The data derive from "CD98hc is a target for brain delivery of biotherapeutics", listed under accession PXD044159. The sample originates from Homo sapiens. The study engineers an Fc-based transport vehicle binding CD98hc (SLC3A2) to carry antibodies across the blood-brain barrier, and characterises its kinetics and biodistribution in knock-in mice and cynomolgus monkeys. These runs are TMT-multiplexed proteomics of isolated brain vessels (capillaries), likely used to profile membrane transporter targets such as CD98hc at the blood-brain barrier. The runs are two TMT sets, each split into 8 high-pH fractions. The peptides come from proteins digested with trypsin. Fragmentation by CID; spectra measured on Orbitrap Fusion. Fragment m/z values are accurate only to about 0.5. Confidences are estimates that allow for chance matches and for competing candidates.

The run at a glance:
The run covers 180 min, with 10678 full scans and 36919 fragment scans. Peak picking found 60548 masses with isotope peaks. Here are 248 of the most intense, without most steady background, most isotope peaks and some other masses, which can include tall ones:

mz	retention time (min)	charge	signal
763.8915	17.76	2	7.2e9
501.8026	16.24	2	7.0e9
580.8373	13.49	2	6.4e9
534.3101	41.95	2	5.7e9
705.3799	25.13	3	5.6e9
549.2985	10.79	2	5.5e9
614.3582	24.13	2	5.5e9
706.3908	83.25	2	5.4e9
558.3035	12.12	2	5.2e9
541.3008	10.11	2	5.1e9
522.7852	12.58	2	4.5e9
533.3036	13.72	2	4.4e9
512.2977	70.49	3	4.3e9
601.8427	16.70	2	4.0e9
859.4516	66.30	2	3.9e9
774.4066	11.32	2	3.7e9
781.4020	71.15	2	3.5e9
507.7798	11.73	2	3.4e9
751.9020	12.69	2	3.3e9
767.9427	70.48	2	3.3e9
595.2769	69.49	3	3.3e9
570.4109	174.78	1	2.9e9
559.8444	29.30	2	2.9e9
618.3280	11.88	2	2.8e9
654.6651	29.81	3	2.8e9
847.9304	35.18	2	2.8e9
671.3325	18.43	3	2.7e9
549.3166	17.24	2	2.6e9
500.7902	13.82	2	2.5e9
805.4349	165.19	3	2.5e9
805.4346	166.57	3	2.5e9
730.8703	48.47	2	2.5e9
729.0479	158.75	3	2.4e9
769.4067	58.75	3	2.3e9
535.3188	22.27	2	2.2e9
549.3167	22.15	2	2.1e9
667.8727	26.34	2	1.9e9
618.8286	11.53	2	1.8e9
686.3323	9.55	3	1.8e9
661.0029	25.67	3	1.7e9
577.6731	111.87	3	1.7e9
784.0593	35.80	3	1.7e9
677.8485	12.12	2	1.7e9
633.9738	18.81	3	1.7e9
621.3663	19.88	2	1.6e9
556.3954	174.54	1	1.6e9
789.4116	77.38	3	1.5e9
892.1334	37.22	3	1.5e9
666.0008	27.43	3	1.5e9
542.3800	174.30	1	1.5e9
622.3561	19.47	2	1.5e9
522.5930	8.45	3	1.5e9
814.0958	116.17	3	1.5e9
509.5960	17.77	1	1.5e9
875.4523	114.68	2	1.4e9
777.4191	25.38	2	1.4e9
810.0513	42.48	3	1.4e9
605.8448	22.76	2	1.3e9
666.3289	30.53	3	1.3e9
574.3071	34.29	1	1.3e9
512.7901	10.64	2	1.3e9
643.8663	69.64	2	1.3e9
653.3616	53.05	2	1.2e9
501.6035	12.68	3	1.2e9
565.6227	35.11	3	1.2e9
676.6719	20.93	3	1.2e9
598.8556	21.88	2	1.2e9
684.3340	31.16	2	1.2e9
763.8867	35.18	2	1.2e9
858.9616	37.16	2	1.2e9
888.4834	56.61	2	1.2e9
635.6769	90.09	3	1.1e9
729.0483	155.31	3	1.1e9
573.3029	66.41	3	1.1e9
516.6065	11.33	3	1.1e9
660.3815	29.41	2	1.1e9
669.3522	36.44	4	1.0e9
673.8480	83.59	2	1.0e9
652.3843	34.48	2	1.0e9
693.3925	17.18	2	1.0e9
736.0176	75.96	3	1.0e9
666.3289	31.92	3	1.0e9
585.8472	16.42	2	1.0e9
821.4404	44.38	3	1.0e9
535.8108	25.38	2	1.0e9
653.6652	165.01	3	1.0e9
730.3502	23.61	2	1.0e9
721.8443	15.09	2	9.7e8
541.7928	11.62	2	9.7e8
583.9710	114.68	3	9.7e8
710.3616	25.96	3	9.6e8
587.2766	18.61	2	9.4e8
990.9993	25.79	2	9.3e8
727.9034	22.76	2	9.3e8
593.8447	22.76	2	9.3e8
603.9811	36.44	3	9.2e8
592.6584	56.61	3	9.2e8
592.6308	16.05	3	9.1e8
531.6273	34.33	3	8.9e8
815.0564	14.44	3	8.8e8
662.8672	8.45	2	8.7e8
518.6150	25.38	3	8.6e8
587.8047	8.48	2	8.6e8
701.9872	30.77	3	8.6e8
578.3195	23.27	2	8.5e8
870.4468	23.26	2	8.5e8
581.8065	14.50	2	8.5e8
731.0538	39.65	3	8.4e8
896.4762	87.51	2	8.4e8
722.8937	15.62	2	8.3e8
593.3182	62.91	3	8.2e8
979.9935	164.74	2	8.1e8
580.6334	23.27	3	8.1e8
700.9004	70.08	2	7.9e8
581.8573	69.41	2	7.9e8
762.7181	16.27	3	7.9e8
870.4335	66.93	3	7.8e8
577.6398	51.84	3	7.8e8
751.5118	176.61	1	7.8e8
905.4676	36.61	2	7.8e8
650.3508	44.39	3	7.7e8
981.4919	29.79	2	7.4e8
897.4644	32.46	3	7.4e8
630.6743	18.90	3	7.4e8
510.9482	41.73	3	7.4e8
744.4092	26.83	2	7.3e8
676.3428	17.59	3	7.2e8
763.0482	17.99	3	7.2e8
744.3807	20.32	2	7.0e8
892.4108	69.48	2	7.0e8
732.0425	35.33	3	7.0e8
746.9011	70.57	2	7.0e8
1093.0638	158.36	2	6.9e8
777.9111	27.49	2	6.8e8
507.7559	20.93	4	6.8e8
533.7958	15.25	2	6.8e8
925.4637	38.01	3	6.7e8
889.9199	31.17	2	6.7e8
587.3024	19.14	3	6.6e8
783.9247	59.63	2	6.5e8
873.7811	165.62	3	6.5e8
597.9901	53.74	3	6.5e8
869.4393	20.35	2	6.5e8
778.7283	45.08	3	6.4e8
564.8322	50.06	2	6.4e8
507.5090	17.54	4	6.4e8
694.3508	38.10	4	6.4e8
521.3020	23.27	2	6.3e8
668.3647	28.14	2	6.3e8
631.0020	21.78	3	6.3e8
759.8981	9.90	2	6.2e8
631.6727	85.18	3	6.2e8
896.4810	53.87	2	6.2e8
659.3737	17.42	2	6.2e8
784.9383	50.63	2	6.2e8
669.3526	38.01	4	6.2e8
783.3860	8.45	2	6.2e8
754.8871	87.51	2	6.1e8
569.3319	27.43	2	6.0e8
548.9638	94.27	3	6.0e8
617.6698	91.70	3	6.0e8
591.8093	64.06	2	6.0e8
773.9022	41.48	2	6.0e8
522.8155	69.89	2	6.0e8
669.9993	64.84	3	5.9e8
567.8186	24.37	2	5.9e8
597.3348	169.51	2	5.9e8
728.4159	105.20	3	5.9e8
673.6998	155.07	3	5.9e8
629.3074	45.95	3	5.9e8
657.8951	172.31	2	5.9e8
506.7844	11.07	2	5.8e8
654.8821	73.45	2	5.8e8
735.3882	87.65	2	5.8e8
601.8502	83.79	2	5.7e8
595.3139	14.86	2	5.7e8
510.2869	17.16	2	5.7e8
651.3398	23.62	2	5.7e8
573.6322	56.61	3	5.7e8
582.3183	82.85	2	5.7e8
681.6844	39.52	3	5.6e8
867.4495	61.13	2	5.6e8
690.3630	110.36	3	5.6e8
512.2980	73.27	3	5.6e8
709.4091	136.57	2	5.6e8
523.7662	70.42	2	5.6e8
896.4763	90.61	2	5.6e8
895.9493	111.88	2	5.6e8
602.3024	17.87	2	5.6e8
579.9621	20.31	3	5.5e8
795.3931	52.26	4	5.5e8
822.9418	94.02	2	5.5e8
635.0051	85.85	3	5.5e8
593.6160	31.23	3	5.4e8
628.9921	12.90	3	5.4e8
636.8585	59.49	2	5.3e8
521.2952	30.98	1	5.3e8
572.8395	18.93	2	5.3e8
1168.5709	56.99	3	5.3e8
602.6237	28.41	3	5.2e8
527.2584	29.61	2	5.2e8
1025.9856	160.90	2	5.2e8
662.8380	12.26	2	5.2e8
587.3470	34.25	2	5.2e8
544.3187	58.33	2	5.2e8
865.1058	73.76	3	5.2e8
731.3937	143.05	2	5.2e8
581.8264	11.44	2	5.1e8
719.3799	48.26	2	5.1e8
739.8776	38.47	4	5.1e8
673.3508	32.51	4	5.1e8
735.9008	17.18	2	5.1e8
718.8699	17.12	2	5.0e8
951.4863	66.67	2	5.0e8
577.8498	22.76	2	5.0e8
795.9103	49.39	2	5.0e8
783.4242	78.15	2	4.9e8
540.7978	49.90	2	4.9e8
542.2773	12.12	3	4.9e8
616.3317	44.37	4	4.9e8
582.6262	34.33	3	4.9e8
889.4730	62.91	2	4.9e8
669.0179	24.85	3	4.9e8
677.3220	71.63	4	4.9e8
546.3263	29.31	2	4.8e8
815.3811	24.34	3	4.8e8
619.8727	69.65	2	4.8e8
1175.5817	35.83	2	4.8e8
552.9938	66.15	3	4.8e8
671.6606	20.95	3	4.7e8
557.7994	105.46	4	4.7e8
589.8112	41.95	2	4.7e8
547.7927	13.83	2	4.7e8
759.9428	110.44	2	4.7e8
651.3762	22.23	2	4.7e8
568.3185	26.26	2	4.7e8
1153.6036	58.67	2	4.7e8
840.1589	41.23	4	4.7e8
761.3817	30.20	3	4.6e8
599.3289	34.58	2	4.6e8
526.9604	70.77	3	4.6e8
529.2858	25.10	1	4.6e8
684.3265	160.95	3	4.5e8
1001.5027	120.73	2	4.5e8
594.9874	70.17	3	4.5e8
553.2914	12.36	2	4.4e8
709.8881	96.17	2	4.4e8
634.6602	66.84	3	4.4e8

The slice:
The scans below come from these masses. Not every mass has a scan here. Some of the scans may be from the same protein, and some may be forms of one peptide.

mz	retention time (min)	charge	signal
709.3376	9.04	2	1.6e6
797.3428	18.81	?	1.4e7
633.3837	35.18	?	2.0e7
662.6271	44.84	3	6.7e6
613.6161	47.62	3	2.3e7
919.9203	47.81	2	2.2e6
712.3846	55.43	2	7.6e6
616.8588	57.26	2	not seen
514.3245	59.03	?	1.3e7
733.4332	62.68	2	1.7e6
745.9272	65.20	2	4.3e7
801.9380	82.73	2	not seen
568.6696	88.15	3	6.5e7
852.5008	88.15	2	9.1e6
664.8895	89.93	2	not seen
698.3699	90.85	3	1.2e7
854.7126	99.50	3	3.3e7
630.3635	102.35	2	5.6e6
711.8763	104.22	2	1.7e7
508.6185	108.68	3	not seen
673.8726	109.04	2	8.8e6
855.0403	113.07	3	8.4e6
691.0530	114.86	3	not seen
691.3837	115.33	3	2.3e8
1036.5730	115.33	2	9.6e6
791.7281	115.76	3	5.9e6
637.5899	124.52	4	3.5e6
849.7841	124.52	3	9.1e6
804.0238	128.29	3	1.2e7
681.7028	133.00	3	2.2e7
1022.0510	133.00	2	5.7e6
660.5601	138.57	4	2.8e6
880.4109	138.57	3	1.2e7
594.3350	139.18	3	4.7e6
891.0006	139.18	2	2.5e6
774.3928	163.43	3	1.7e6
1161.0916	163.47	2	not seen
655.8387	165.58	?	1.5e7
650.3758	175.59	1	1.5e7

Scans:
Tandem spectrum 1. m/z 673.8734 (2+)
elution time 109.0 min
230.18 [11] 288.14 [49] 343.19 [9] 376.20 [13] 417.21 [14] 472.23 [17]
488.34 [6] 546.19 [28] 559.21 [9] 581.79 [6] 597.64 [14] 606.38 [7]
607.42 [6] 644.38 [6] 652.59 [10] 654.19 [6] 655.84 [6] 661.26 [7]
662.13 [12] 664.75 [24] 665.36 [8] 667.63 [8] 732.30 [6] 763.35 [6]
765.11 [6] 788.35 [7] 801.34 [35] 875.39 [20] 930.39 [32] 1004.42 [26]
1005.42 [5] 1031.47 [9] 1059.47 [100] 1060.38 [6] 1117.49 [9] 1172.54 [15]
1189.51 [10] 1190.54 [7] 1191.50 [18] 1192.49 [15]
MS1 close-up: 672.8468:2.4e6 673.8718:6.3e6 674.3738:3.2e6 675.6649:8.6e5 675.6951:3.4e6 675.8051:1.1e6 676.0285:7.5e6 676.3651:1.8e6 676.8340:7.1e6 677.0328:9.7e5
Marked peaks: 288.14: y2; 343.19: b1; 417.21: y3; 472.23: b2; 546.19: y4; 559.21: b3; 644.38: a4; 654.19: b4-H2O; 664.75: prec-H2O++; 788.35: y6; 801.34: b5; 875.39: y7; 930.39: b6; 1004.42: y8; 1005.42: y8 isotope; 1031.47: a7; 1059.47: b7; 1060.38: b7 isotope; 1172.54: b8
ID: [TMT6plex]-IESLEEEIR
Certainty: high
Alternative assignments: nothing close

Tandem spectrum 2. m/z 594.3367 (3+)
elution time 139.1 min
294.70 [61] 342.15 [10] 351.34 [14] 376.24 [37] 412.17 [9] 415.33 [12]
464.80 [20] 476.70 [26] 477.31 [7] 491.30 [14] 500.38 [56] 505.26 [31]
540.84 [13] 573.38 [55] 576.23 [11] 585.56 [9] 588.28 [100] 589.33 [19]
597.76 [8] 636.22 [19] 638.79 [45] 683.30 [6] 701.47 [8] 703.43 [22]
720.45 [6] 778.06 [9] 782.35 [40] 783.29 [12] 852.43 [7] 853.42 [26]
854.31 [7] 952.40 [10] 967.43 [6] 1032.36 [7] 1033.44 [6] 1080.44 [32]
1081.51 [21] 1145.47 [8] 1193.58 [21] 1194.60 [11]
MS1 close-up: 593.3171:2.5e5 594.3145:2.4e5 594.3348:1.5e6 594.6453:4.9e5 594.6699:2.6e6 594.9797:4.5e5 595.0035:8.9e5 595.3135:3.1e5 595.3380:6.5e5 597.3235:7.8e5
Marked peaks: 294.70: y3++; 342.15: b3; 351.34: y4++; 376.24: y1; 415.33: y5++; 464.80: y6++; 476.70: b9++; 491.30: y2; 500.38: y7++; 540.84: b10++ or y8-H2O++; 588.28: y3; 589.33: y3 isotope; 597.76: b11++; 683.30: b6; 701.47: y4; 703.43: b13++; 720.45: y11++; 778.06: y12++; 782.35: b7; 783.29: b7 isotope; 853.42: b8; 854.31: b8 isotope; 952.40: b9; 1080.44: b10; 1081.51: b10 isotope; 1193.58: b11; 1194.60: b11 isotope
ID: LLDPEDVAVQLPDK[TMT6plex]
Certainty: high
Alternative assignments: nothing close

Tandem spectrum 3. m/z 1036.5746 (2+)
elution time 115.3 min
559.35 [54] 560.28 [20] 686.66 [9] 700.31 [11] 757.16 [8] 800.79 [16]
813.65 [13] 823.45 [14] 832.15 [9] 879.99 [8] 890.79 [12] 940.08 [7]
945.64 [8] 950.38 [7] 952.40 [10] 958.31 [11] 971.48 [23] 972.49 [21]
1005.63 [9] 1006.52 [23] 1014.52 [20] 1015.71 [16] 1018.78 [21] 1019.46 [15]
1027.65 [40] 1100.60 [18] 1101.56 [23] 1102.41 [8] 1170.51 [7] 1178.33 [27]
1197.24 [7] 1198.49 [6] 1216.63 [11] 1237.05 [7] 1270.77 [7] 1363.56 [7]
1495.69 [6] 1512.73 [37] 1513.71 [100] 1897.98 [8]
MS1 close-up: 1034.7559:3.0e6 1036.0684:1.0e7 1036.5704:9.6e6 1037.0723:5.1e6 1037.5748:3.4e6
Marked peaks: 559.35: y5; 560.28: y5 isotope; 686.66: y12++; 700.31: b4; 800.79: y14++; 813.65: b12++; 940.08: b15-H2O++; 971.48: b6; 1100.60: y10; 1495.69: b11-NH3; 1512.73: b11
ID: [TMT6plex]-LEVERDNLAQDLATVR selected as M+1
Certainty: medium
Alternative assignments: nothing close

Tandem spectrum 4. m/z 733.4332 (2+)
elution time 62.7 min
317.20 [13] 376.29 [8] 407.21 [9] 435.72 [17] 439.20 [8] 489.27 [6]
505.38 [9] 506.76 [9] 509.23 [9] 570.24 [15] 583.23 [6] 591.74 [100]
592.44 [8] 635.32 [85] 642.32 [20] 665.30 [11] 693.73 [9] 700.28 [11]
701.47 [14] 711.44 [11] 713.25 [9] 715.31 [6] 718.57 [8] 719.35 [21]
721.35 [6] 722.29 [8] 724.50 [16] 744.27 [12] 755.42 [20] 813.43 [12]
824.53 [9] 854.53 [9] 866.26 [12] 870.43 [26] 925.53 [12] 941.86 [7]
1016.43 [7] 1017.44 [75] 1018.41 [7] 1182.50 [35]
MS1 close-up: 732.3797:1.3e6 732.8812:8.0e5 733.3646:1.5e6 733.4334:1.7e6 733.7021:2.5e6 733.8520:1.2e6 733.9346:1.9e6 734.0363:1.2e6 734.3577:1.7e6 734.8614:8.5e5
Marked peaks: 376.29: y1; 505.38: y2; 642.32: y3; 711.44: b7; 724.50: prec-H2O++; 755.42: y4; 824.53: b8; 854.53: y5; 925.53: y6
ID: LGEQIAVIHEK[TMT6plex]
Certainty: fairly high
Alternative assignments: nothing close

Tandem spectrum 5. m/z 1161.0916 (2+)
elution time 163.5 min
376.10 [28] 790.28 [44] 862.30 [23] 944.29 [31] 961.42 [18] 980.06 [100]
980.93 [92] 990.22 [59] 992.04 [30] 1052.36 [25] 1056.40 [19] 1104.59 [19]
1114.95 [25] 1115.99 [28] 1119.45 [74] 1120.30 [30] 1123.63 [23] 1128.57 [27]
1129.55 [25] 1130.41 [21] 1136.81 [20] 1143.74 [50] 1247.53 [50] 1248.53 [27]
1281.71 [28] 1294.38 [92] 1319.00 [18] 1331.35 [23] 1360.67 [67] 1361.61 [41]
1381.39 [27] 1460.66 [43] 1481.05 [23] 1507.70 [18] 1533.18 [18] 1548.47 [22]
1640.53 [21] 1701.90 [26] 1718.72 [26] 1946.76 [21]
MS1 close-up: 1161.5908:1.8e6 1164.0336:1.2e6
Marked peaks: 376.10: y1; 790.28: y5; 862.30: b7; 944.29: b8-NH3; 961.42: b8; 1056.40: b9-H2O; 1119.45: y8; 1120.30: y8 isotope; 1247.53: y9; 1248.53: y9 isotope; 1331.35: b11; 1360.67: y10; 1361.61: y10 isotope
ID: ETDQM[Oxidation]LQVLQESLGELDK[TMT6plex]
Certainty: fairly high
Alternative assignments: nothing close

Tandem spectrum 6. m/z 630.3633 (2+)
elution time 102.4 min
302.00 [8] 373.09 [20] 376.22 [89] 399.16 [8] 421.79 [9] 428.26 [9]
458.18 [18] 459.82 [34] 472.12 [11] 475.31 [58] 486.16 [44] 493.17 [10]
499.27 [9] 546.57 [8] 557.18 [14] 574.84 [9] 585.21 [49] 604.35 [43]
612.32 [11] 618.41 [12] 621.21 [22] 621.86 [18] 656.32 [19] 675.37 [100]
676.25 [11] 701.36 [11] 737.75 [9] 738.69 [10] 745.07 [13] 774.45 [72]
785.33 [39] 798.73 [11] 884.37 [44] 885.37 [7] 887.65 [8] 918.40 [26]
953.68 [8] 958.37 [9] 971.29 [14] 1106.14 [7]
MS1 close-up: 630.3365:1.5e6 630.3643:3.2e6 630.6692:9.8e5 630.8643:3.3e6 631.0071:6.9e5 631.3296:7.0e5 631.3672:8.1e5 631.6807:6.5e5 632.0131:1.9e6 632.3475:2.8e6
Marked peaks: 302.00: b2; 373.09: b3; 376.22: y1; 458.18: a4 or y2-NH3; 475.31: y2; 486.16: b4; 585.21: b5; 604.35: y3; 621.21: prec-H2O++; 656.32: b6; 675.37: y4; 676.25: y4 isotope; 774.45: y5; 785.33: b7; 884.37: b8; 885.37: b8 isotope; 887.65: y6
ID: WDAIVAEVK[TMT6plex]
Certainty: high
Alternative assignments: nothing close

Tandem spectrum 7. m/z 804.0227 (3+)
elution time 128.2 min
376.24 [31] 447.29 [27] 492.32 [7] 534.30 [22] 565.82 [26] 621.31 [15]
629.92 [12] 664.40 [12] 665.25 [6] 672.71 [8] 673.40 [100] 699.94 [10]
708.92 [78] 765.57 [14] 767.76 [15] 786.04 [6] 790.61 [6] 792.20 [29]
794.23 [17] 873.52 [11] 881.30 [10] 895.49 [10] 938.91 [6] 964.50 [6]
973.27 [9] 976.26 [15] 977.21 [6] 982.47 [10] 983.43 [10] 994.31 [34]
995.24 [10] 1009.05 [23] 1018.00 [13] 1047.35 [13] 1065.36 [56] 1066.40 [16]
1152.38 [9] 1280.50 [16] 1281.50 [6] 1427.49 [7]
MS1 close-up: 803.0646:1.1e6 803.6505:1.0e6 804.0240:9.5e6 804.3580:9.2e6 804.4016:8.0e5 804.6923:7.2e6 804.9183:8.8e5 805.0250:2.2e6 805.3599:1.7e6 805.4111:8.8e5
Marked peaks: 376.24: y1; 447.29: y2; 492.32: y7++; 534.30: y3; 565.82: y8++; 621.31: y4; 629.92: y9++; 664.40: y10-H2O++; 673.40: y10++; 699.94: y11-H2O++; 708.92: y11++; 765.57: y12++; 794.23: b7; 873.52: y14++; 881.30: b8; 895.49: b16++; 938.91: b17++; 973.27: b18-H2O++; 976.26: b9-H2O; 977.21: b9-H2O isotope; 982.47: b18++; 983.43: y7; 994.31: b9; 995.24: b9 isotope; 1009.05: b19-H2O++; 1018.00: b19++; 1047.35: b10-H2O; 1065.36: b10; 1066.40: b10 isotope; 1152.38: b11; 1280.50: b12; 1281.50: b12 isotope; 1427.49: b13
ID: SGEEDFESLASQFSDC[Carbamidomethyl]SSAK[TMT6plex]
Certainty: high
Alternative assignments: nothing close

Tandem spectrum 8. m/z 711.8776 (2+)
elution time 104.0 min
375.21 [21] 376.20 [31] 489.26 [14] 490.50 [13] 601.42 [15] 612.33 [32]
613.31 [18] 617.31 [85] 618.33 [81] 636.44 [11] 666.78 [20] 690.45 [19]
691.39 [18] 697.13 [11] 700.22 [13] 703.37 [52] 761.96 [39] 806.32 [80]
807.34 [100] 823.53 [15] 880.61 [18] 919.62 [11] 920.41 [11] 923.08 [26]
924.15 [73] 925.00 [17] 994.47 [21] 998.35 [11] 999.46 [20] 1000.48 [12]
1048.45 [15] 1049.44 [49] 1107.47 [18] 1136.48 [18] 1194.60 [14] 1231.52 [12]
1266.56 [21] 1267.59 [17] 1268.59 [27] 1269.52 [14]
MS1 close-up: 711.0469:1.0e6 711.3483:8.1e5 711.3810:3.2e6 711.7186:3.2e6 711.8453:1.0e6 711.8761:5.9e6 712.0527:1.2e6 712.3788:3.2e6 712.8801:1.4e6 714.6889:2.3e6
Marked peaks: 375.21: y3; 617.31: y5; 806.32: b5; 919.62: b6; 1048.45: b7; 1107.47: a8
ID: [TMT6plex]-SLTC[Carbamidomethyl]DLESLR
Certainty: low
Alternative assignments: nothing close

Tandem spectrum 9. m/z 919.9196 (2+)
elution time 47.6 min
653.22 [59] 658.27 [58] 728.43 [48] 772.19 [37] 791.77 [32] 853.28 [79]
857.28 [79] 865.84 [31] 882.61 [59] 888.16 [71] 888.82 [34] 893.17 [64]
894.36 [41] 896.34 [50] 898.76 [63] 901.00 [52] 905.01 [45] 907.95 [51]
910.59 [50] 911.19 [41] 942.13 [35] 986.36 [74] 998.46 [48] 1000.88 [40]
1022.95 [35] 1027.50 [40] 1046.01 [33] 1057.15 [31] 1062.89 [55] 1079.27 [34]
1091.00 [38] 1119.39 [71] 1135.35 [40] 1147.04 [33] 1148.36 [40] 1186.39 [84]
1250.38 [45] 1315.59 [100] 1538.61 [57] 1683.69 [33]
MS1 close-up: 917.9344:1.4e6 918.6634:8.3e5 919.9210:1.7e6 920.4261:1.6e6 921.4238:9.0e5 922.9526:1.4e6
Marked peaks: 653.22: y4; 853.28: y6; 857.28: b6; 910.59: prec-H2O++; 986.36: b7; 1119.39: y8; 1186.39: b9; 1250.38: y9; 1315.59: b10; 1538.61: y12
ID: [TMT6plex]-ASSNMHEAEEWYR
Certainty: high
Alternative assignments: nothing close

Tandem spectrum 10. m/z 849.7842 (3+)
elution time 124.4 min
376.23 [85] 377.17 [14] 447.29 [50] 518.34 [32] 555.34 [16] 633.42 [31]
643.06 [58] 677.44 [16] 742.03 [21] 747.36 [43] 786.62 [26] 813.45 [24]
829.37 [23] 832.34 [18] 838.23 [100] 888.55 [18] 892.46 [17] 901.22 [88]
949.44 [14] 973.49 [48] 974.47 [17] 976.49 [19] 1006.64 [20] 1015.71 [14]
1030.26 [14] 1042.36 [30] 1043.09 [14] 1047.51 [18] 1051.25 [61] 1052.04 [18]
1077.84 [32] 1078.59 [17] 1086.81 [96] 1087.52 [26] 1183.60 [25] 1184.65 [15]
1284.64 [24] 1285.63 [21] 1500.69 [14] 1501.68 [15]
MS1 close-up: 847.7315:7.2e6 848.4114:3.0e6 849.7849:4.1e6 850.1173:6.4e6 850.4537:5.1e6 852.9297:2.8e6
Marked peaks: 376.23: y1; 377.17: y1 isotope; 447.29: y2; 518.34: y3; 555.34: b3; 633.42: y4; 643.06: b9++; 677.44: b10-H2O++; 742.03: b11-H2O++; 747.36: y5; 786.62: b12++; 813.45: b5; 901.22: b14++; 949.44: b15-H2O++ or b15-NH3++; 973.49: b6; 974.47: b6 isotope; 976.49: y7; 1006.64: b16-H2O++; 1015.71: b16++; 1047.51: y8; 1051.25: b17++; 1077.84: b18-H2O++; 1086.81: b18++; 1183.60: b8; 1184.65: b8 isotope; 1284.64: b9; 1285.63: b9 isotope; 1500.69: b11; 1501.68: b11 isotope
ID: [TMT6plex]-LVIEEC[Carbamidomethyl]PLTSEAQTNDAAK[TMT6plex]
Certainty: high
Alternative assignments: nothing close

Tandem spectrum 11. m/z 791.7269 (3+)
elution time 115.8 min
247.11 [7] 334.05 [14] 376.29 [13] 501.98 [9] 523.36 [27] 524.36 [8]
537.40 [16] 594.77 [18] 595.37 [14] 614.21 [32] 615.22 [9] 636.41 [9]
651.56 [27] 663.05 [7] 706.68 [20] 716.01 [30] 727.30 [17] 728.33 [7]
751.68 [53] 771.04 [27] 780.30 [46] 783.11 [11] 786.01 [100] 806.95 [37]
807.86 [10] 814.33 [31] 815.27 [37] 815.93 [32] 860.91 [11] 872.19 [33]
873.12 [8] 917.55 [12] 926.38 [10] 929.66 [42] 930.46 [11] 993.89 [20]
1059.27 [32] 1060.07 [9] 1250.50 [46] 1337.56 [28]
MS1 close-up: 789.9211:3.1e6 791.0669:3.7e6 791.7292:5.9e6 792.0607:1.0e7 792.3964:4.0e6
Marked peaks: 376.29: y1; 501.98: y6++; 523.36: y2; 524.36: y2 isotope; 594.77: y8++; 614.21: b5-NH3 or y14-H2O+++; 636.41: y3; 651.56: y9++; 663.05: y15+++; 706.68: y16+++; 716.01: y10++; 727.30: b6-NH3; 728.33: b6-NH3 isotope; 751.68: y11++ or y4; 786.01: prec-H2O+++; 815.27: y12++; 872.19: y13++; 926.38: b8-NH3 or b16++; 929.66: y14++; 993.89: y15++; 1059.27: y16++
ID: QQMQDIQAEIDAHNDIFK[TMT6plex]
Certainty: high
Alternative assignments: nothing close

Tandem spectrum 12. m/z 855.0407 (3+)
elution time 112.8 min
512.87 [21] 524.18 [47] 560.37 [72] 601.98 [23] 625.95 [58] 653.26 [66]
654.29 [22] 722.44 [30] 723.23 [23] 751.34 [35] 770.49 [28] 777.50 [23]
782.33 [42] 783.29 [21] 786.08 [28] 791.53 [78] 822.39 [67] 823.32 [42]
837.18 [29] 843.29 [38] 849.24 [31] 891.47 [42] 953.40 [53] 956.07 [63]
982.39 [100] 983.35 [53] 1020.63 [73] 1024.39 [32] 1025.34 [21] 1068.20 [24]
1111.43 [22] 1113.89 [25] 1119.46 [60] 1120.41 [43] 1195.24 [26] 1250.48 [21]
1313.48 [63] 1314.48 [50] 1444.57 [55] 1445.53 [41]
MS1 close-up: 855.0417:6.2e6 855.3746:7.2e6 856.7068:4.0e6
Compared with scan 9, this peptide measures about 724.28 Da heavier. Shared peaks include that scan's y4, y8 and y9.
Marked peaks: 512.87: b7++; 524.18: y3; 560.37: y8++; 625.95: y9++; 653.26: y4; 654.29: y4 isotope; 751.34: b4; 770.49: y12++; 782.33: y5; 783.29: y5 isotope; 791.53: b12++; 822.39: b5; 823.32: b5 isotope; 849.24: prec-H2O+++; 891.47: b14++; 953.40: b6; 956.07: b15++; 982.39: y7; 983.35: y7 isotope; 1020.63: b16++; 1024.39: b7; 1025.34: b7 isotope; 1111.43: b8; 1113.89: b17++; 1119.46: y8; 1120.41: y8 isotope; 1195.24: b18++; 1250.48: y9; 1313.48: b10; 1314.48: b10 isotope; 1444.57: b11; 1445.53: b11 isotope
ID: [TMT6plex]-TQYEAMASSN[Deamidated]MHEAEEWYR
Certainty: high
Alternative assignments: nothing close

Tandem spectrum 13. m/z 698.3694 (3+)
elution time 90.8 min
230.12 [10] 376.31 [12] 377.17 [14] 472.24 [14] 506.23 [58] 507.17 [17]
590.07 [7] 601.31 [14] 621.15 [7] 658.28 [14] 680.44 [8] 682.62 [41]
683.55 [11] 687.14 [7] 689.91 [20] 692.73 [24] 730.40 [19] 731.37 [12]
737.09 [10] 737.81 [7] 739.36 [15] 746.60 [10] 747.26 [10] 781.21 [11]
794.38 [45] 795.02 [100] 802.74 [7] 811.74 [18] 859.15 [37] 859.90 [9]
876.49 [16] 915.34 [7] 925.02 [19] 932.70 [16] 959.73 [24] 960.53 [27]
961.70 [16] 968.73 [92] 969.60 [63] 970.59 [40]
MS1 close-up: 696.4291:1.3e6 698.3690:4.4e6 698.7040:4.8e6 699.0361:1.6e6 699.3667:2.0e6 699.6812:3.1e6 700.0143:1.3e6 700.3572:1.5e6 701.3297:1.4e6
Marked peaks: 377.17: y3; 472.24: b2; 506.23: y4; 507.17: y4 isotope; 590.07: y8++; 601.31: b3; 621.15: y5; 682.62: y10++; 692.73: prec-H2O+++; 730.40: b4; 731.37: b4 isotope; 737.09: b9++; 737.81: y11-H2O++; 747.26: y11++; 794.38: b10++; 811.74: y12++; 859.15: b11++
ID: [TMT6plex]-LEEEGQSLK[TMT6plex]DEMAR
Certainty: high
Alternative assignments: nothing close

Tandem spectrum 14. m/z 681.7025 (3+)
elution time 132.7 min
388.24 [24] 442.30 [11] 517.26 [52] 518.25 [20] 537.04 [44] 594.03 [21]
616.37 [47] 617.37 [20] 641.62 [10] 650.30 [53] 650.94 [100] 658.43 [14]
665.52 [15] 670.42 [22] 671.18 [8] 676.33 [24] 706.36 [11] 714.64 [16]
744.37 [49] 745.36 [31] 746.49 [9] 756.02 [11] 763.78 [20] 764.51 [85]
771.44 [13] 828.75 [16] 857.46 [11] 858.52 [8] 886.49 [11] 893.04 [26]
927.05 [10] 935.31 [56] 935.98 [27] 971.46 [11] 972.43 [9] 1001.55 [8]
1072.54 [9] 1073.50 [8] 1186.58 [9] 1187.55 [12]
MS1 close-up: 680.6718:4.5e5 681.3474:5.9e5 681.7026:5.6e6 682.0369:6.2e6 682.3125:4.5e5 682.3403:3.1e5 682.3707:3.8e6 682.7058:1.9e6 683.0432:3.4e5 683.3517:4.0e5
Marked peaks: 388.24: y3; 442.30: b2; 517.26: y4; 518.25: y4 isotope; 537.04: b8++; 594.03: b9++; 616.37: y5; 617.37: y5 isotope; 650.30: b10++; 658.43: b4; 714.64: b11++; 744.37: y6; 745.36: y6 isotope; 763.78: b12++; 771.44: b5; 828.75: b13++; 857.46: y7; 886.49: b6; 935.31: b15++; 971.46: y8; 1001.55: b7; 1072.54: b8; 1186.58: b9
ID: [TMT6plex]-LVSELDDANLQVENVR
Certainty: high
Alternative assignments: nothing close

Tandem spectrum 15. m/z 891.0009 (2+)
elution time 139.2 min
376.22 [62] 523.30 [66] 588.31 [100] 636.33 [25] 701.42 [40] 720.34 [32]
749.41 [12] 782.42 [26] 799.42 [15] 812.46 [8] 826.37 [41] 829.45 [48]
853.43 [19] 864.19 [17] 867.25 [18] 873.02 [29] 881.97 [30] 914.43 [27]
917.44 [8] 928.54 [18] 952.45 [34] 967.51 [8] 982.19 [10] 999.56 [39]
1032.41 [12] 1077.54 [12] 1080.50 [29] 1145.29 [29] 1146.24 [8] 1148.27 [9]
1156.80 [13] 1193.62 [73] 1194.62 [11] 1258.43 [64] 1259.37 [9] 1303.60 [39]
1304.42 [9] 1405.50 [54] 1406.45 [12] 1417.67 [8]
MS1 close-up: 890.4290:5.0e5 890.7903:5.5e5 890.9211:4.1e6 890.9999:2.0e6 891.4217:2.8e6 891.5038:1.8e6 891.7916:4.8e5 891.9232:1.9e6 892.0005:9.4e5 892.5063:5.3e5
Same neutral mass as scan 2, at another charge and at about the same time. Recurring here: that scan's b8, b9, b10, b11, y1, y3, y4 and y11++.
Marked peaks: 376.22: y1; 588.31: y3; 701.42: y4; 720.34: y11++; 782.42: b7; 812.46: y5-NH3; 829.45: y5; 853.43: b8; 881.97: prec-H2O++; 928.54: y6; 952.45: b9; 999.56: y7; 1080.50: b10; 1193.62: b11; 1194.62: b11 isotope
ID: LLDPEDVAVQLPDK[TMT6plex]
Certainty: high
Alternative assignments: nothing close

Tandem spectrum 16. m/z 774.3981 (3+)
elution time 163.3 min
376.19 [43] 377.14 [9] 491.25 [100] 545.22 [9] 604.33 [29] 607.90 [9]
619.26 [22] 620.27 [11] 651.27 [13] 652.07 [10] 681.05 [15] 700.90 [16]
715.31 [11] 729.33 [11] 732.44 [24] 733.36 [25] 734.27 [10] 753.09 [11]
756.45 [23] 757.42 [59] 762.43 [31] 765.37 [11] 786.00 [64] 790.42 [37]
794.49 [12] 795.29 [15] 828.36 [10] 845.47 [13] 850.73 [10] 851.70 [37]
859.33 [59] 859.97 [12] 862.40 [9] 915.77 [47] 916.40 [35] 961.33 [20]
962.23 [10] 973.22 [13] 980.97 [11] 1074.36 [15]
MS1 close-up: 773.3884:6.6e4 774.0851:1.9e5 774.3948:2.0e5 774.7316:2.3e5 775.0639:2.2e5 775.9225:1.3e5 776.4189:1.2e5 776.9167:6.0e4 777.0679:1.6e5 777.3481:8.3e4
The same neutral mass as scan 5, at another charge and at about the same time. Recurring here: scan 5's b7, b8, y1 and y5.
Marked peaks: 376.19: y1; 377.14: y1 isotope; 491.25: y2; 604.33: y3; 681.05: y10++; 700.90: b12-H2O++; 733.36: y4; 757.42: b13-H2O++; 786.00: b14-H2O++; 790.42: y5; 794.49: y12++; 795.29: b14++; 859.33: b15++; 862.40: b7; 915.77: b16++; 961.33: b8; 962.23: b8 isotope; 1074.36: b9
ID: ETDQM[Oxidation]LQVLQESLGELDK[TMT6plex]
Certainty: high
Alternative assignments: nothing close

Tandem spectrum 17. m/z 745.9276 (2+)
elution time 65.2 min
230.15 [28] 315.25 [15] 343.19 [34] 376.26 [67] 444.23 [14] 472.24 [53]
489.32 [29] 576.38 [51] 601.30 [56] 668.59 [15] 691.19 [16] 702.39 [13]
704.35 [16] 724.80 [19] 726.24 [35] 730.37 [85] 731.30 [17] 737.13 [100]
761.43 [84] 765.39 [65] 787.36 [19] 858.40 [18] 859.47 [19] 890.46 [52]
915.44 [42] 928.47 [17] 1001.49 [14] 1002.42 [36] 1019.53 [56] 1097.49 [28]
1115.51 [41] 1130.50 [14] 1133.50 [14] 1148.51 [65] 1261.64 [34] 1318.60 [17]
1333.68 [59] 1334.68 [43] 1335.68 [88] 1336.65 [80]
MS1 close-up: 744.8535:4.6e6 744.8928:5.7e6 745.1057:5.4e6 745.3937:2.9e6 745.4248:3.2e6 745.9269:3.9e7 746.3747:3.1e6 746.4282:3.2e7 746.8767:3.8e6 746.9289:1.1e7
Relative to scan 13, the neutral mass is about 602.25 Da lighter. Shared peaks include scan 13's b2, b3 and b4.
Marked peaks: 315.25: a1; 343.19: b1; 376.26: y1; 444.23: a2; 472.24: b2; 489.32: y2; 576.38: y3; 601.30: b3; 702.39: a4; 704.35: y4; 730.37: b4; 731.30: b4 isotope; 737.13: prec-H2O++; 761.43: y5; 787.36: b5; 890.46: y6; 915.44: b6; 1001.49: y7-H2O; 1002.42: b7; 1019.53: y7; 1097.49: b8-H2O; 1115.51: b8; 1130.50: y8-H2O; 1148.51: y8
ID: [TMT6plex]-LEEEGQSLK[TMT6plex]
Certainty: high
Alternative assignments: nothing close

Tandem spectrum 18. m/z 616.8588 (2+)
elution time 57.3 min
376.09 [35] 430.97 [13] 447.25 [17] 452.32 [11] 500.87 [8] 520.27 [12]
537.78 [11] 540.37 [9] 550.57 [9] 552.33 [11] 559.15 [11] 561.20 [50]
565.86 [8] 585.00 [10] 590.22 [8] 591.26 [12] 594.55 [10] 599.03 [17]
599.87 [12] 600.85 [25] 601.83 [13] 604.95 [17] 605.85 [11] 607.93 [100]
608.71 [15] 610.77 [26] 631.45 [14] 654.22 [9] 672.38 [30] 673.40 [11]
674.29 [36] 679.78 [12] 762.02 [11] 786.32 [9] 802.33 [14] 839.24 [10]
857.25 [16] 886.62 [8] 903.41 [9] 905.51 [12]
Marked peaks: 376.09: y1; 447.25: y2; 452.32: y6++; 559.15: b5; 561.20: y3; 607.93: prec-H2O++; 654.22: b6-H2O; 674.29: y4; 786.32: b7; 802.33: y5; 839.24: b8-H2O; 857.25: b8; 903.41: y6
ID: DTLTQLNAK[TMT6plex]
Certainty: high
Alternative assignments: nothing close

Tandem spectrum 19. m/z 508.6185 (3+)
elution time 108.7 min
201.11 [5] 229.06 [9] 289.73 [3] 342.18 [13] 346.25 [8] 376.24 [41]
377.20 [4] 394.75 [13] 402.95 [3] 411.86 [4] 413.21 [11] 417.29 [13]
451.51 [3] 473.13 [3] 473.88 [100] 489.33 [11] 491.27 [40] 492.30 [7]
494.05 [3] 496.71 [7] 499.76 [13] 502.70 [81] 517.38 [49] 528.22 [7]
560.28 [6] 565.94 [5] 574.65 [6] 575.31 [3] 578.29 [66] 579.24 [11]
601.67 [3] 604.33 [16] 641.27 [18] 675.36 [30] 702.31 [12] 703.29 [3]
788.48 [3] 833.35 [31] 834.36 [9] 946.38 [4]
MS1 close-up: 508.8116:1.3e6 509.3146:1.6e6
Marked peaks: 289.73: y3++; 346.25: y4++; 376.24: y1; 377.20: y1 isotope; 411.86: y5++; 417.29: b5++; 473.88: b6++; 491.27: y2; 492.30: y2 isotope; 502.70: prec-H2O+++; 517.38: b7++; 560.28: y3-H2O; 565.94: b8-H2O++; 578.29: y3; 579.24: y3 isotope; 702.31: b4; 703.29: b4 isotope; 833.35: b5; 834.36: b5 isotope; 946.38: b6
ID: [TMT6plex]-TELEMLSDK[TMT6plex]
Certainty: high
Alternative assignments: nothing close

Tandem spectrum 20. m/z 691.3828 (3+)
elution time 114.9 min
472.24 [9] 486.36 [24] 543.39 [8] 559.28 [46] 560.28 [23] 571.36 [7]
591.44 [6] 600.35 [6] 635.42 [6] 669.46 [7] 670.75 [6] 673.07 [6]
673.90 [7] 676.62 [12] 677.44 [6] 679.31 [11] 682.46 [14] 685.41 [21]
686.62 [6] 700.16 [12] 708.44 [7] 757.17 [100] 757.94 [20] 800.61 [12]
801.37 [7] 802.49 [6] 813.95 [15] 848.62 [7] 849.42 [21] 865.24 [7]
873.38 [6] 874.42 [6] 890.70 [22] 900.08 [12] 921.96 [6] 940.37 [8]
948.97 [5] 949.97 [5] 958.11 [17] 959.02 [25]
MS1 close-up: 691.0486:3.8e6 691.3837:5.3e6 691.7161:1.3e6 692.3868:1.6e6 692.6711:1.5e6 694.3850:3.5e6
Marked peaks: 472.24: b2; 486.36: b6++; 543.39: b7++ or a3; 559.28: y5; 560.28: y5 isotope; 571.36: b3; 635.42: b9++; 682.46: b4-H2O; 700.16: b4; 757.17: b11++; 800.61: y14++; 849.42: b13++; 873.38: y8; 948.97: b15++
ID: [TMT6plex]-LEVERDNLAQDLATVR selected as M+1
Certainty: low
Alternative assignments: [TMT6plex]-LEVERDN[Deamidated]LAQDLATVR, very low
Deamidation and a 13C precursor both add about 1 Da.

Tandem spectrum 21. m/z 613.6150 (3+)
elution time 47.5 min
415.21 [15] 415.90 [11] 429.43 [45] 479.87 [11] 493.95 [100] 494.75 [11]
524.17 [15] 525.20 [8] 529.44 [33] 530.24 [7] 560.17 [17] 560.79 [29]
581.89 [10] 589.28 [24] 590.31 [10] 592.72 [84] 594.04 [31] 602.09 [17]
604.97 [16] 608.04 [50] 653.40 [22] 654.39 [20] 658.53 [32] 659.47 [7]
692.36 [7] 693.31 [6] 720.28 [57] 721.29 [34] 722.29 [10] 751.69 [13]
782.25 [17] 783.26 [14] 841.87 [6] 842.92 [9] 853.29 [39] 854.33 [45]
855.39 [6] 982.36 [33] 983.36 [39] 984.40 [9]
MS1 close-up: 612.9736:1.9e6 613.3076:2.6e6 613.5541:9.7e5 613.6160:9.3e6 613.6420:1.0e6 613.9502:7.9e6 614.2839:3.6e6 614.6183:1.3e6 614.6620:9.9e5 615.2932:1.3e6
Relative to scan 12, the neutral mass is about 724.28 Da lighter. Shared peaks include scan 12's y3, y5, y7 and y8++. Shifted by that mass, divided by the ion's charge: scan 12's b10 to 589.28 (b4 here), b11 to 720.28 (b5 here), b12++ to 429.43 (b6++ here), b14++ to 529.44 (b8++ here), b15++ to 594.04 (b9++ here).
Marked peaks: 429.43: b6++; 493.95: b7++; 524.17: y3; 529.44: b8++; 560.17: y8++; 589.28: b4; 590.31: b4 isotope; 594.04: b9++; 658.53: b10++; 692.36: a5; 720.28: b5; 721.29: b5 isotope; 751.69: b11++; 782.25: y5; 853.29: y6; 982.36: y7
ID: [TMT6plex]-ASSNMHEAEEWYR
Certainty: high
Alternative assignments: nothing close

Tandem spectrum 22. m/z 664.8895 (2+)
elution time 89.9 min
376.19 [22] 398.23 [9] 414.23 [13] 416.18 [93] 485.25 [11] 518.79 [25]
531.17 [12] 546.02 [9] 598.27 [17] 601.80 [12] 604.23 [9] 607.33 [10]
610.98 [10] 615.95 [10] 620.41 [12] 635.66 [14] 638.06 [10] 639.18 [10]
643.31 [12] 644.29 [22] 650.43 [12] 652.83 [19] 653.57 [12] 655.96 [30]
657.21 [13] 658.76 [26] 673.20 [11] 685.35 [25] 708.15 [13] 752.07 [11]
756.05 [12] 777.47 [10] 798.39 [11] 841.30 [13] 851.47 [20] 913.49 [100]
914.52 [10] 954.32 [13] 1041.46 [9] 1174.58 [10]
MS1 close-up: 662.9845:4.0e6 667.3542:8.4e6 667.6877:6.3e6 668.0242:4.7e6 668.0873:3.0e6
Marked peaks: 398.23: y3-H2O; 414.23: b2; 416.18: y3; 485.25: b3; 531.17: y4; 644.29: y5; 655.96: prec-H2O++; 685.35: b5; 798.39: b6; 913.49: b7; 914.52: b7 isotope; 1041.46: b8
ID: [TMT6plex]-ALAAELN[Deamidated]QLR
Certainty: high
Alternative assignments: nothing close

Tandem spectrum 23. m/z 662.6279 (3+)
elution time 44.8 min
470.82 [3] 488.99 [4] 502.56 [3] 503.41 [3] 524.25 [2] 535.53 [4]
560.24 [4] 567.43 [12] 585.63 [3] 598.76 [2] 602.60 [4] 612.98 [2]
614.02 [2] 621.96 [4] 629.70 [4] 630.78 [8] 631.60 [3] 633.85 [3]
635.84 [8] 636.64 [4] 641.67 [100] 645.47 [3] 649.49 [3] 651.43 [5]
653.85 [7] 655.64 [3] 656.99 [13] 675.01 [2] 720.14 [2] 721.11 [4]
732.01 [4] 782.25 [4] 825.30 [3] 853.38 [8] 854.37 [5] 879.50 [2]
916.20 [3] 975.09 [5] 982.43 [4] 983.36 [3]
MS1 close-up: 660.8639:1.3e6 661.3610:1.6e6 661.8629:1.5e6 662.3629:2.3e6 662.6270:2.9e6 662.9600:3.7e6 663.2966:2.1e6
Relative to scan 21, this peptide measures about 147.04 Da heavier. The peaks in common include that scan's y3, y5, y6 and y7. Shifted by that mass, divided by the ion's charge: scan 21's b7++ to 567.43 (b8++ here), y8++ to 633.85 (y9++ here).
Marked peaks: 524.25: y3; 567.43: b8++; 633.85: y9++; 656.99: prec-H2O+++; 782.25: y5; 853.38: y6; 854.37: y6 isotope; 982.43: y7
ID: [TMT6plex]-MASSNM[Oxidation]HEAEEWYR
Certainty: medium
Alternative assignments: [TMT6plex]-M[Oxidation]ASSNMHEAEEWYR, very low
Localization is not certain.

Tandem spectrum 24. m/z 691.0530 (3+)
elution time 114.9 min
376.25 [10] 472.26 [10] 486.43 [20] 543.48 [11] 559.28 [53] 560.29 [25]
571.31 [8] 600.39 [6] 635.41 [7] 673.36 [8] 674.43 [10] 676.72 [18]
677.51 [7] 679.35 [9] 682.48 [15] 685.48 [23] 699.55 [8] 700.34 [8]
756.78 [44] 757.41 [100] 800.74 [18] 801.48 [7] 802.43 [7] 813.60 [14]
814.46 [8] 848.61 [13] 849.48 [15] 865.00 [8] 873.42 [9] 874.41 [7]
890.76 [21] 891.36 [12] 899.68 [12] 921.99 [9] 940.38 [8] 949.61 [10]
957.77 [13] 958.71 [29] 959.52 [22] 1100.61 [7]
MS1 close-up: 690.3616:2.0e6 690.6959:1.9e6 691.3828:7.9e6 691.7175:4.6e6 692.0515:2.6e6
Marked peaks: 472.26: b2; 486.43: b6++; 543.48: b7++ or a3; 559.28: y5; 560.29: y5 isotope; 571.31: b3; 635.41: b9++; 674.43: y6; 682.48: b4-H2O; 699.55: b10++; 700.34: b4; 756.78: b11++; 800.74: y14++; 802.43: y7; 813.60: b12++; 865.00: y15++; 873.42: y8; 899.68: b14++; 1100.61: y10
ID: [TMT6plex]-LEVERDNLAQDLATVR
Certainty: high
Alternative assignments: nothing close

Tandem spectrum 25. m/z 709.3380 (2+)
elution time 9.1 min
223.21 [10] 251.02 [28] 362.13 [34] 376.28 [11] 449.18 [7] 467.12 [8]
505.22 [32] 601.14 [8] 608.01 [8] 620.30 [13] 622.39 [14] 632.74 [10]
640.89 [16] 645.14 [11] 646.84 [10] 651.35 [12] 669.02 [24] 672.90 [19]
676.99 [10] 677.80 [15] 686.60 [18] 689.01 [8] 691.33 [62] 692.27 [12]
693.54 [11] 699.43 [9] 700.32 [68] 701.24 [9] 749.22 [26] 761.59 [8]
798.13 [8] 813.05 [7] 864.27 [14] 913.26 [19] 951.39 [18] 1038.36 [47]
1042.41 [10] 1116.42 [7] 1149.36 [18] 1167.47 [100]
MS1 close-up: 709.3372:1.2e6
Marked peaks: 223.21: a2; 251.02: b2; 362.13: b3-H2O; 376.28: y1; 449.18: b4-H2O; 467.12: b4; 505.22: y2; 620.30: y3; 640.89: y9++; 700.32: prec-H2O++; 749.22: y4; 798.13: b7; 864.27: y5; 913.26: b8; 951.39: y6; 1038.36: y7; 1042.41: b9; 1149.36: y8-H2O; 1167.47: y8
ID: HLESSDEDEK[TMT6plex]
Certainty: high
Alternative assignments: nothing close

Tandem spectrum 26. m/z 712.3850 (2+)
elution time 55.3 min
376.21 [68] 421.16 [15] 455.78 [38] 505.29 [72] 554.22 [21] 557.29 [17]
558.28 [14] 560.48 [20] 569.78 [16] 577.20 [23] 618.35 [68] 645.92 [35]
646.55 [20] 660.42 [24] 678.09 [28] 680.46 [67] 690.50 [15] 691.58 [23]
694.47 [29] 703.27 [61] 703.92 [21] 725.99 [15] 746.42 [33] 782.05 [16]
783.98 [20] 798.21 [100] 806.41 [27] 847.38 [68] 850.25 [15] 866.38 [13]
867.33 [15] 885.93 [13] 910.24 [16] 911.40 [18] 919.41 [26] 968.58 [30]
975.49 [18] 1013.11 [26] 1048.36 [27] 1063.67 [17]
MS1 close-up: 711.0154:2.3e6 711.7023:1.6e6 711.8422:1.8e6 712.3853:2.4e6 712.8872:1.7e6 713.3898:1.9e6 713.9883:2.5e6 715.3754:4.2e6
Marked peaks: 376.21: y1; 421.16: a4; 505.29: y2; 569.78: y7++; 577.20: b5; 618.35: y3; 703.27: prec-H2O++; 746.42: y4; 806.41: b7; 847.38: y5; 919.41: b8; 975.49: y6; 1048.36: b9
ID: LGDYQTQLEK[TMT6plex]
Certainty: high
Alternative assignments: nothing close

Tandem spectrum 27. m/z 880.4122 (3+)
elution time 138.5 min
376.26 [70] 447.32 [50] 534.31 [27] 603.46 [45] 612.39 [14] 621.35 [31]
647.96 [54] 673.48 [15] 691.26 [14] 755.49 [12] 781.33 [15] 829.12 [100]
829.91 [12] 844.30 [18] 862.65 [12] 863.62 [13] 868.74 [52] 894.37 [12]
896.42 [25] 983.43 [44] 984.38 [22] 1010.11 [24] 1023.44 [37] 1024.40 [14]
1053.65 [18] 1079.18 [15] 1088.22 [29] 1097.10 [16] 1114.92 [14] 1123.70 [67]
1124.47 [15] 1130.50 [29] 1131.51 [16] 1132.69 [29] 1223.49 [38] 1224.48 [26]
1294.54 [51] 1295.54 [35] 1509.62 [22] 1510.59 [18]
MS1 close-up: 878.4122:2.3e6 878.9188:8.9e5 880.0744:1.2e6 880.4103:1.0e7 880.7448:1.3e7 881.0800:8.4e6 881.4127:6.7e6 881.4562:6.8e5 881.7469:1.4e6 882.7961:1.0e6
Compared with scan 7, the neutral mass is about 229.17 Da heavier. Recurring here: scan 7's y1, y2, y3, y4, y7 and y10++. Shifted by that mass, divided by the ion's charge: scan 7's b7 to 1023.44, b9 to 1223.49, b10 to 1294.54, b12 to 1509.62, b16++ to 1010.11.
Marked peaks: 376.26: y1; 447.32: y2; 534.31: y3; 612.39: b9++; 621.35: y4; 647.96: b10++; 673.48: y10++; 691.26: b11++; 755.49: b12++; 781.33: y5; 829.12: b13++; 863.62: b14-H2O++; 894.37: b6; 896.42: y6; 983.43: y7; 984.38: y7 isotope; 1010.11: b16++; 1023.44: b7; 1024.40: b7 isotope; 1053.65: b17++; 1088.22: b18-H2O++; 1097.10: b18++; 1123.70: b19-H2O++; 1130.50: y8; 1131.51: y8 isotope; 1132.69: b19++; 1223.49: b9; 1224.48: b9 isotope; 1294.54: b10; 1295.54: b10 isotope; 1509.62: b12; 1510.59: b12 isotope
ID: [TMT6plex]-SGEEDFESLASQFSDC[Carbamidomethyl]SSAK[TMT6plex]
Certainty: high
Alternative assignments: nothing close

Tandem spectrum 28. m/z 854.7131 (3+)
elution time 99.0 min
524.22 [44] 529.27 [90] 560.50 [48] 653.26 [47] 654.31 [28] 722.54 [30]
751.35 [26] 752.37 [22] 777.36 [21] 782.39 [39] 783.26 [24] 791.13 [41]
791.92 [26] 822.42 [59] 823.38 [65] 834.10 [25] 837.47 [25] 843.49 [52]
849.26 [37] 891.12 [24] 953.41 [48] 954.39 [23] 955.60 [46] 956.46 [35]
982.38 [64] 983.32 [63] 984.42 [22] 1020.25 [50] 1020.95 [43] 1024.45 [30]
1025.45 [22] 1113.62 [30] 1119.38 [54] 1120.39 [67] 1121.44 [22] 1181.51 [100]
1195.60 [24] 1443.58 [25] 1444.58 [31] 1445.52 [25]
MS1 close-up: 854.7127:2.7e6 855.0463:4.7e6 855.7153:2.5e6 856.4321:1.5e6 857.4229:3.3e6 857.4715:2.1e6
Compared with scan 12, the neutral mass is about 0.98 Da lighter. Recurring here: scan 12's b14++, b15++, b16++, y3, y4, y5, y7 and y8.
Marked peaks: 524.22: y3; 653.26: y4; 722.54: b11++; 751.35: b4; 782.39: y5; 783.26: y5 isotope; 791.13: b12++; 822.42: b5; 891.12: b14++; 953.41: b6; 954.39: b6 isotope; 955.60: b15++; 982.38: y7; 1020.25: b16++; 1024.45: b7; 1025.45: b7 isotope; 1119.38: y8; 1443.58: b11
ID: [TMT6plex]-TQYEAMASSNMHEAEEWYR
Certainty: high
Alternative assignments: nothing close

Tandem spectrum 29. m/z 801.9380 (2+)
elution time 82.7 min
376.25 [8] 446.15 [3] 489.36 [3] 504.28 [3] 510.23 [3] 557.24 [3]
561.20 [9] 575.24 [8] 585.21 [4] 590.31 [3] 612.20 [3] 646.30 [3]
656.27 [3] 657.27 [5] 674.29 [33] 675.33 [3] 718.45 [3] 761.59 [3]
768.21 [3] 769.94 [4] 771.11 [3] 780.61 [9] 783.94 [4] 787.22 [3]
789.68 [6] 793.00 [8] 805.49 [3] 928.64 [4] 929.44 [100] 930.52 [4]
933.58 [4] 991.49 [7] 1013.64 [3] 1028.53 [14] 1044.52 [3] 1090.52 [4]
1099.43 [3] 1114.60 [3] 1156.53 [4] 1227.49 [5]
Marked peaks: 376.25: y1; 504.28: y2; 557.24: b5-H2O; 575.24: b5 or y3; 646.30: a6; 656.27: b6-H2O; 657.27: b6-NH3; 674.29: b6; 675.33: b6 isotope; 793.00: prec-H2O++; 929.44: y6; 930.52: y6 isotope; 1028.53: y7; 1099.43: b10; 1156.53: y8; 1227.49: b11
ID: IDAFQVPQEAQK[TMT6plex]
Certainty: high
Alternative assignments: nothing close

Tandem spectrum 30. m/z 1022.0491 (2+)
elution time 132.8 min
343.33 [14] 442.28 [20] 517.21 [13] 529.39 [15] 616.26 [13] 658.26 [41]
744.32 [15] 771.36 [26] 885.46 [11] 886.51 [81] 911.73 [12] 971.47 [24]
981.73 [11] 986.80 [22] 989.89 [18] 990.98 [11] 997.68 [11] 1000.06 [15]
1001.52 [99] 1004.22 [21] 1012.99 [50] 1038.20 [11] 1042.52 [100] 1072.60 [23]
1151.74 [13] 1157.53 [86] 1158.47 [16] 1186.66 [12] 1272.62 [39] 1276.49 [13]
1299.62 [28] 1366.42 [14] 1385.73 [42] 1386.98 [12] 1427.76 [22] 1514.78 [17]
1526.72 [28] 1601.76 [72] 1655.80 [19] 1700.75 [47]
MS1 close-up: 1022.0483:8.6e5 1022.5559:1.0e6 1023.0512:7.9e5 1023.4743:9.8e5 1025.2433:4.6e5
Same neutral mass as scan 14, at another charge and at about the same time. Shared peaks include scan 14's b6, b7, b8, b9, y4, y5, y6 and y8.
Marked peaks: 343.33: b1; 442.28: b2; 517.21: y4; 529.39: b3; 616.26: y5; 658.26: b4; 744.32: y6; 771.36: b5; 886.51: b6; 971.47: y8; 1001.52: b7; 1012.99: prec-H2O++; 1042.52: y9; 1072.60: b8; 1157.53: y10; 1158.47: y10 isotope; 1186.66: b9; 1272.62: y11; 1299.62: b10; 1385.73: y12; 1427.76: b11; 1514.78: y13; 1526.72: b12; 1601.76: y14; 1655.80: b13; 1700.75: y15
ID: [TMT6plex]-LVSELDDANLQVENVR
Certainty: high
Alternative assignments: nothing close

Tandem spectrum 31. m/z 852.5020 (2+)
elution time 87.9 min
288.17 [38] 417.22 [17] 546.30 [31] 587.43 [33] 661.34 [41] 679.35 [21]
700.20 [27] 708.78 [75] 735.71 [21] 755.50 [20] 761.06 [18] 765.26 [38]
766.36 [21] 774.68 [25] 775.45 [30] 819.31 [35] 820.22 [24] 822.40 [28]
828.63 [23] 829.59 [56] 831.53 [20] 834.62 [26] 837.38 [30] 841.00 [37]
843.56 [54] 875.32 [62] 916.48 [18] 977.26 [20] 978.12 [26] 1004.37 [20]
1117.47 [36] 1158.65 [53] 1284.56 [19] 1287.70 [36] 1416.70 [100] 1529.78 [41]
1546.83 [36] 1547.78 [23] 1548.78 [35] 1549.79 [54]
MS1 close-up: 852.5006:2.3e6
Compared with scan 1, the neutral mass is about 357.26 Da heavier. The peaks in common include scan 1's y2, y3, y4, y7 and y8. Moved by the same mass: that scan's b2 to 829.59 (b3 here), b3 to 916.48 (b4 here), b5 to 1158.65 (b6 here), b6 to 1287.70 (b7 here), b7 to 1416.70 (b8 here).
Marked peaks: 288.17: y2; 417.22: y3; 546.30: y4; 587.43: b1; 708.78: b8++; 829.59: b3; 843.56: prec-H2O++; 875.32: y7; 916.48: b4; 1004.37: y8; 1117.47: y9; 1158.65: b6; 1287.70: b7; 1416.70: b8; 1529.78: b9
ID: [TMT6plex]-K[TMT6plex]IESLEEEIR
Certainty: high
Alternative assignments: nothing close

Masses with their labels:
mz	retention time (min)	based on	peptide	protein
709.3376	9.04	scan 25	HLESSDEDEK[TMT6plex]	UTRN
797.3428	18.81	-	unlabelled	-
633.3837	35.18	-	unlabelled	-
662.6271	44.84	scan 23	[TMT6plex]-MASSNM[Oxidation]HEAEEWYR (site uncertain)	GFAP
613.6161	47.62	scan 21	[TMT6plex]-ASSNMHEAEEWYR	GFAP
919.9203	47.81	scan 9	[TMT6plex]-ASSNMHEAEEWYR	GFAP
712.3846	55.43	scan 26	LGDYQTQLEK[TMT6plex]	UTRN
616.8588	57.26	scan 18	DTLTQLNAK[TMT6plex]	UTRN
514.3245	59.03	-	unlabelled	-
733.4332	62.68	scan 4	LGEQIAVIHEK[TMT6plex]	UTRN
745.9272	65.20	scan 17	[TMT6plex]-LEEEGQSLK[TMT6plex]	GFAP
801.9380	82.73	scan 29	IDAFQVPQEAQK[TMT6plex]	UTRN
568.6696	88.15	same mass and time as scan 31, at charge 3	[TMT6plex]-K[TMT6plex]IESLEEEIR	GFAP
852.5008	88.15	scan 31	[TMT6plex]-K[TMT6plex]IESLEEEIR	GFAP
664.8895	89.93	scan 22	[TMT6plex]-ALAAELN[Deamidated]QLR	GFAP
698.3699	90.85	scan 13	[TMT6plex]-LEEEGQSLK[TMT6plex]DEMAR	GFAP
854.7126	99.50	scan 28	[TMT6plex]-TQYEAMASSNMHEAEEWYR	GFAP
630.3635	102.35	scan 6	WDAIVAEVK[TMT6plex]	UTRN
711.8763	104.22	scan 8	[TMT6plex]-SLTC[Carbamidomethyl]DLESLR (uncertain)	GFAP, if the peptide is right
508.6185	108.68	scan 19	[TMT6plex]-TELEMLSDK[TMT6plex]	UTRN
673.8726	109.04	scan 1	[TMT6plex]-IESLEEEIR	GFAP
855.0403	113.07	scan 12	[TMT6plex]-TQYEAMASSN[Deamidated]MHEAEEWYR	GFAP
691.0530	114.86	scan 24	[TMT6plex]-LEVERDNLAQDLATVR	GFAP
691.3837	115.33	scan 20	[TMT6plex]-LEVERDNLAQDLATVR selected as M+1 (uncertain)	GFAP, if the peptide is right
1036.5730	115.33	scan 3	[TMT6plex]-LEVERDNLAQDLATVR selected as M+1 (uncertain)	GFAP, if the peptide is right
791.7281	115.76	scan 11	QQMQDIQAEIDAHNDIFK[TMT6plex]	UTRN
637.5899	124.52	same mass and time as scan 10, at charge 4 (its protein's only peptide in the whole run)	[TMT6plex]-LVIEEC[Carbamidomethyl]PLTSEAQTNDAAK[TMT6plex]	RFTN2 (rests on one peptide)
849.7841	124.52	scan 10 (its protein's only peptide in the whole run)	[TMT6plex]-LVIEEC[Carbamidomethyl]PLTSEAQTNDAAK[TMT6plex]	RFTN2 (rests on one peptide)
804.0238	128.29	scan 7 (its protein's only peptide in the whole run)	SGEEDFESLASQFSDC[Carbamidomethyl]SSAK[TMT6plex]	PIN1 (rests on one peptide)
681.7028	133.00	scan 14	[TMT6plex]-LVSELDDANLQVENVR	UTRN
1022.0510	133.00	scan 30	[TMT6plex]-LVSELDDANLQVENVR	UTRN
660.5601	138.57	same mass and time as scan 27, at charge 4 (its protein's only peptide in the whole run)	[TMT6plex]-SGEEDFESLASQFSDC[Carbamidomethyl]SSAK[TMT6plex]	PIN1 (rests on one peptide)
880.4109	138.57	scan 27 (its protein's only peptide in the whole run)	[TMT6plex]-SGEEDFESLASQFSDC[Carbamidomethyl]SSAK[TMT6plex]	PIN1 (rests on one peptide)
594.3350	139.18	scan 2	LLDPEDVAVQLPDK[TMT6plex]	UTRN
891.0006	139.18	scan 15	LLDPEDVAVQLPDK[TMT6plex]	UTRN
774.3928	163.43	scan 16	ETDQM[Oxidation]LQVLQESLGELDK[TMT6plex]	UTRN
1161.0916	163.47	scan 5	ETDQM[Oxidation]LQVLQESLGELDK[TMT6plex]	UTRN
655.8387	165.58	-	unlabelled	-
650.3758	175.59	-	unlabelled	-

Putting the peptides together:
- Scans 1, 9, 12, 13, 17, 21, 22, 23, 24, 28 and 31: 9 peptides of Glial fibrillary acidic protein (GFAP, P14136). These scans cover residues 96-105, 137-152, 189-198, 240-258 and 331-344 of its 432 residues. Scans 3, 8 and 20 may belong here too.
- Scans 2, 4, 5, 6, 11, 14, 15, 16, 18, 19, 25, 26, 29 and 30: 11 peptides of Utrophin (UTRN, P46939). These scans cover residues 227-240, 1099-1108, 1341-1358, 1368-1379, 1693-1708, 1792-1801, 1920-1930, 1948-1956, 2065-2073, 2142-2150 and 2490-2507 of its 3433 residues.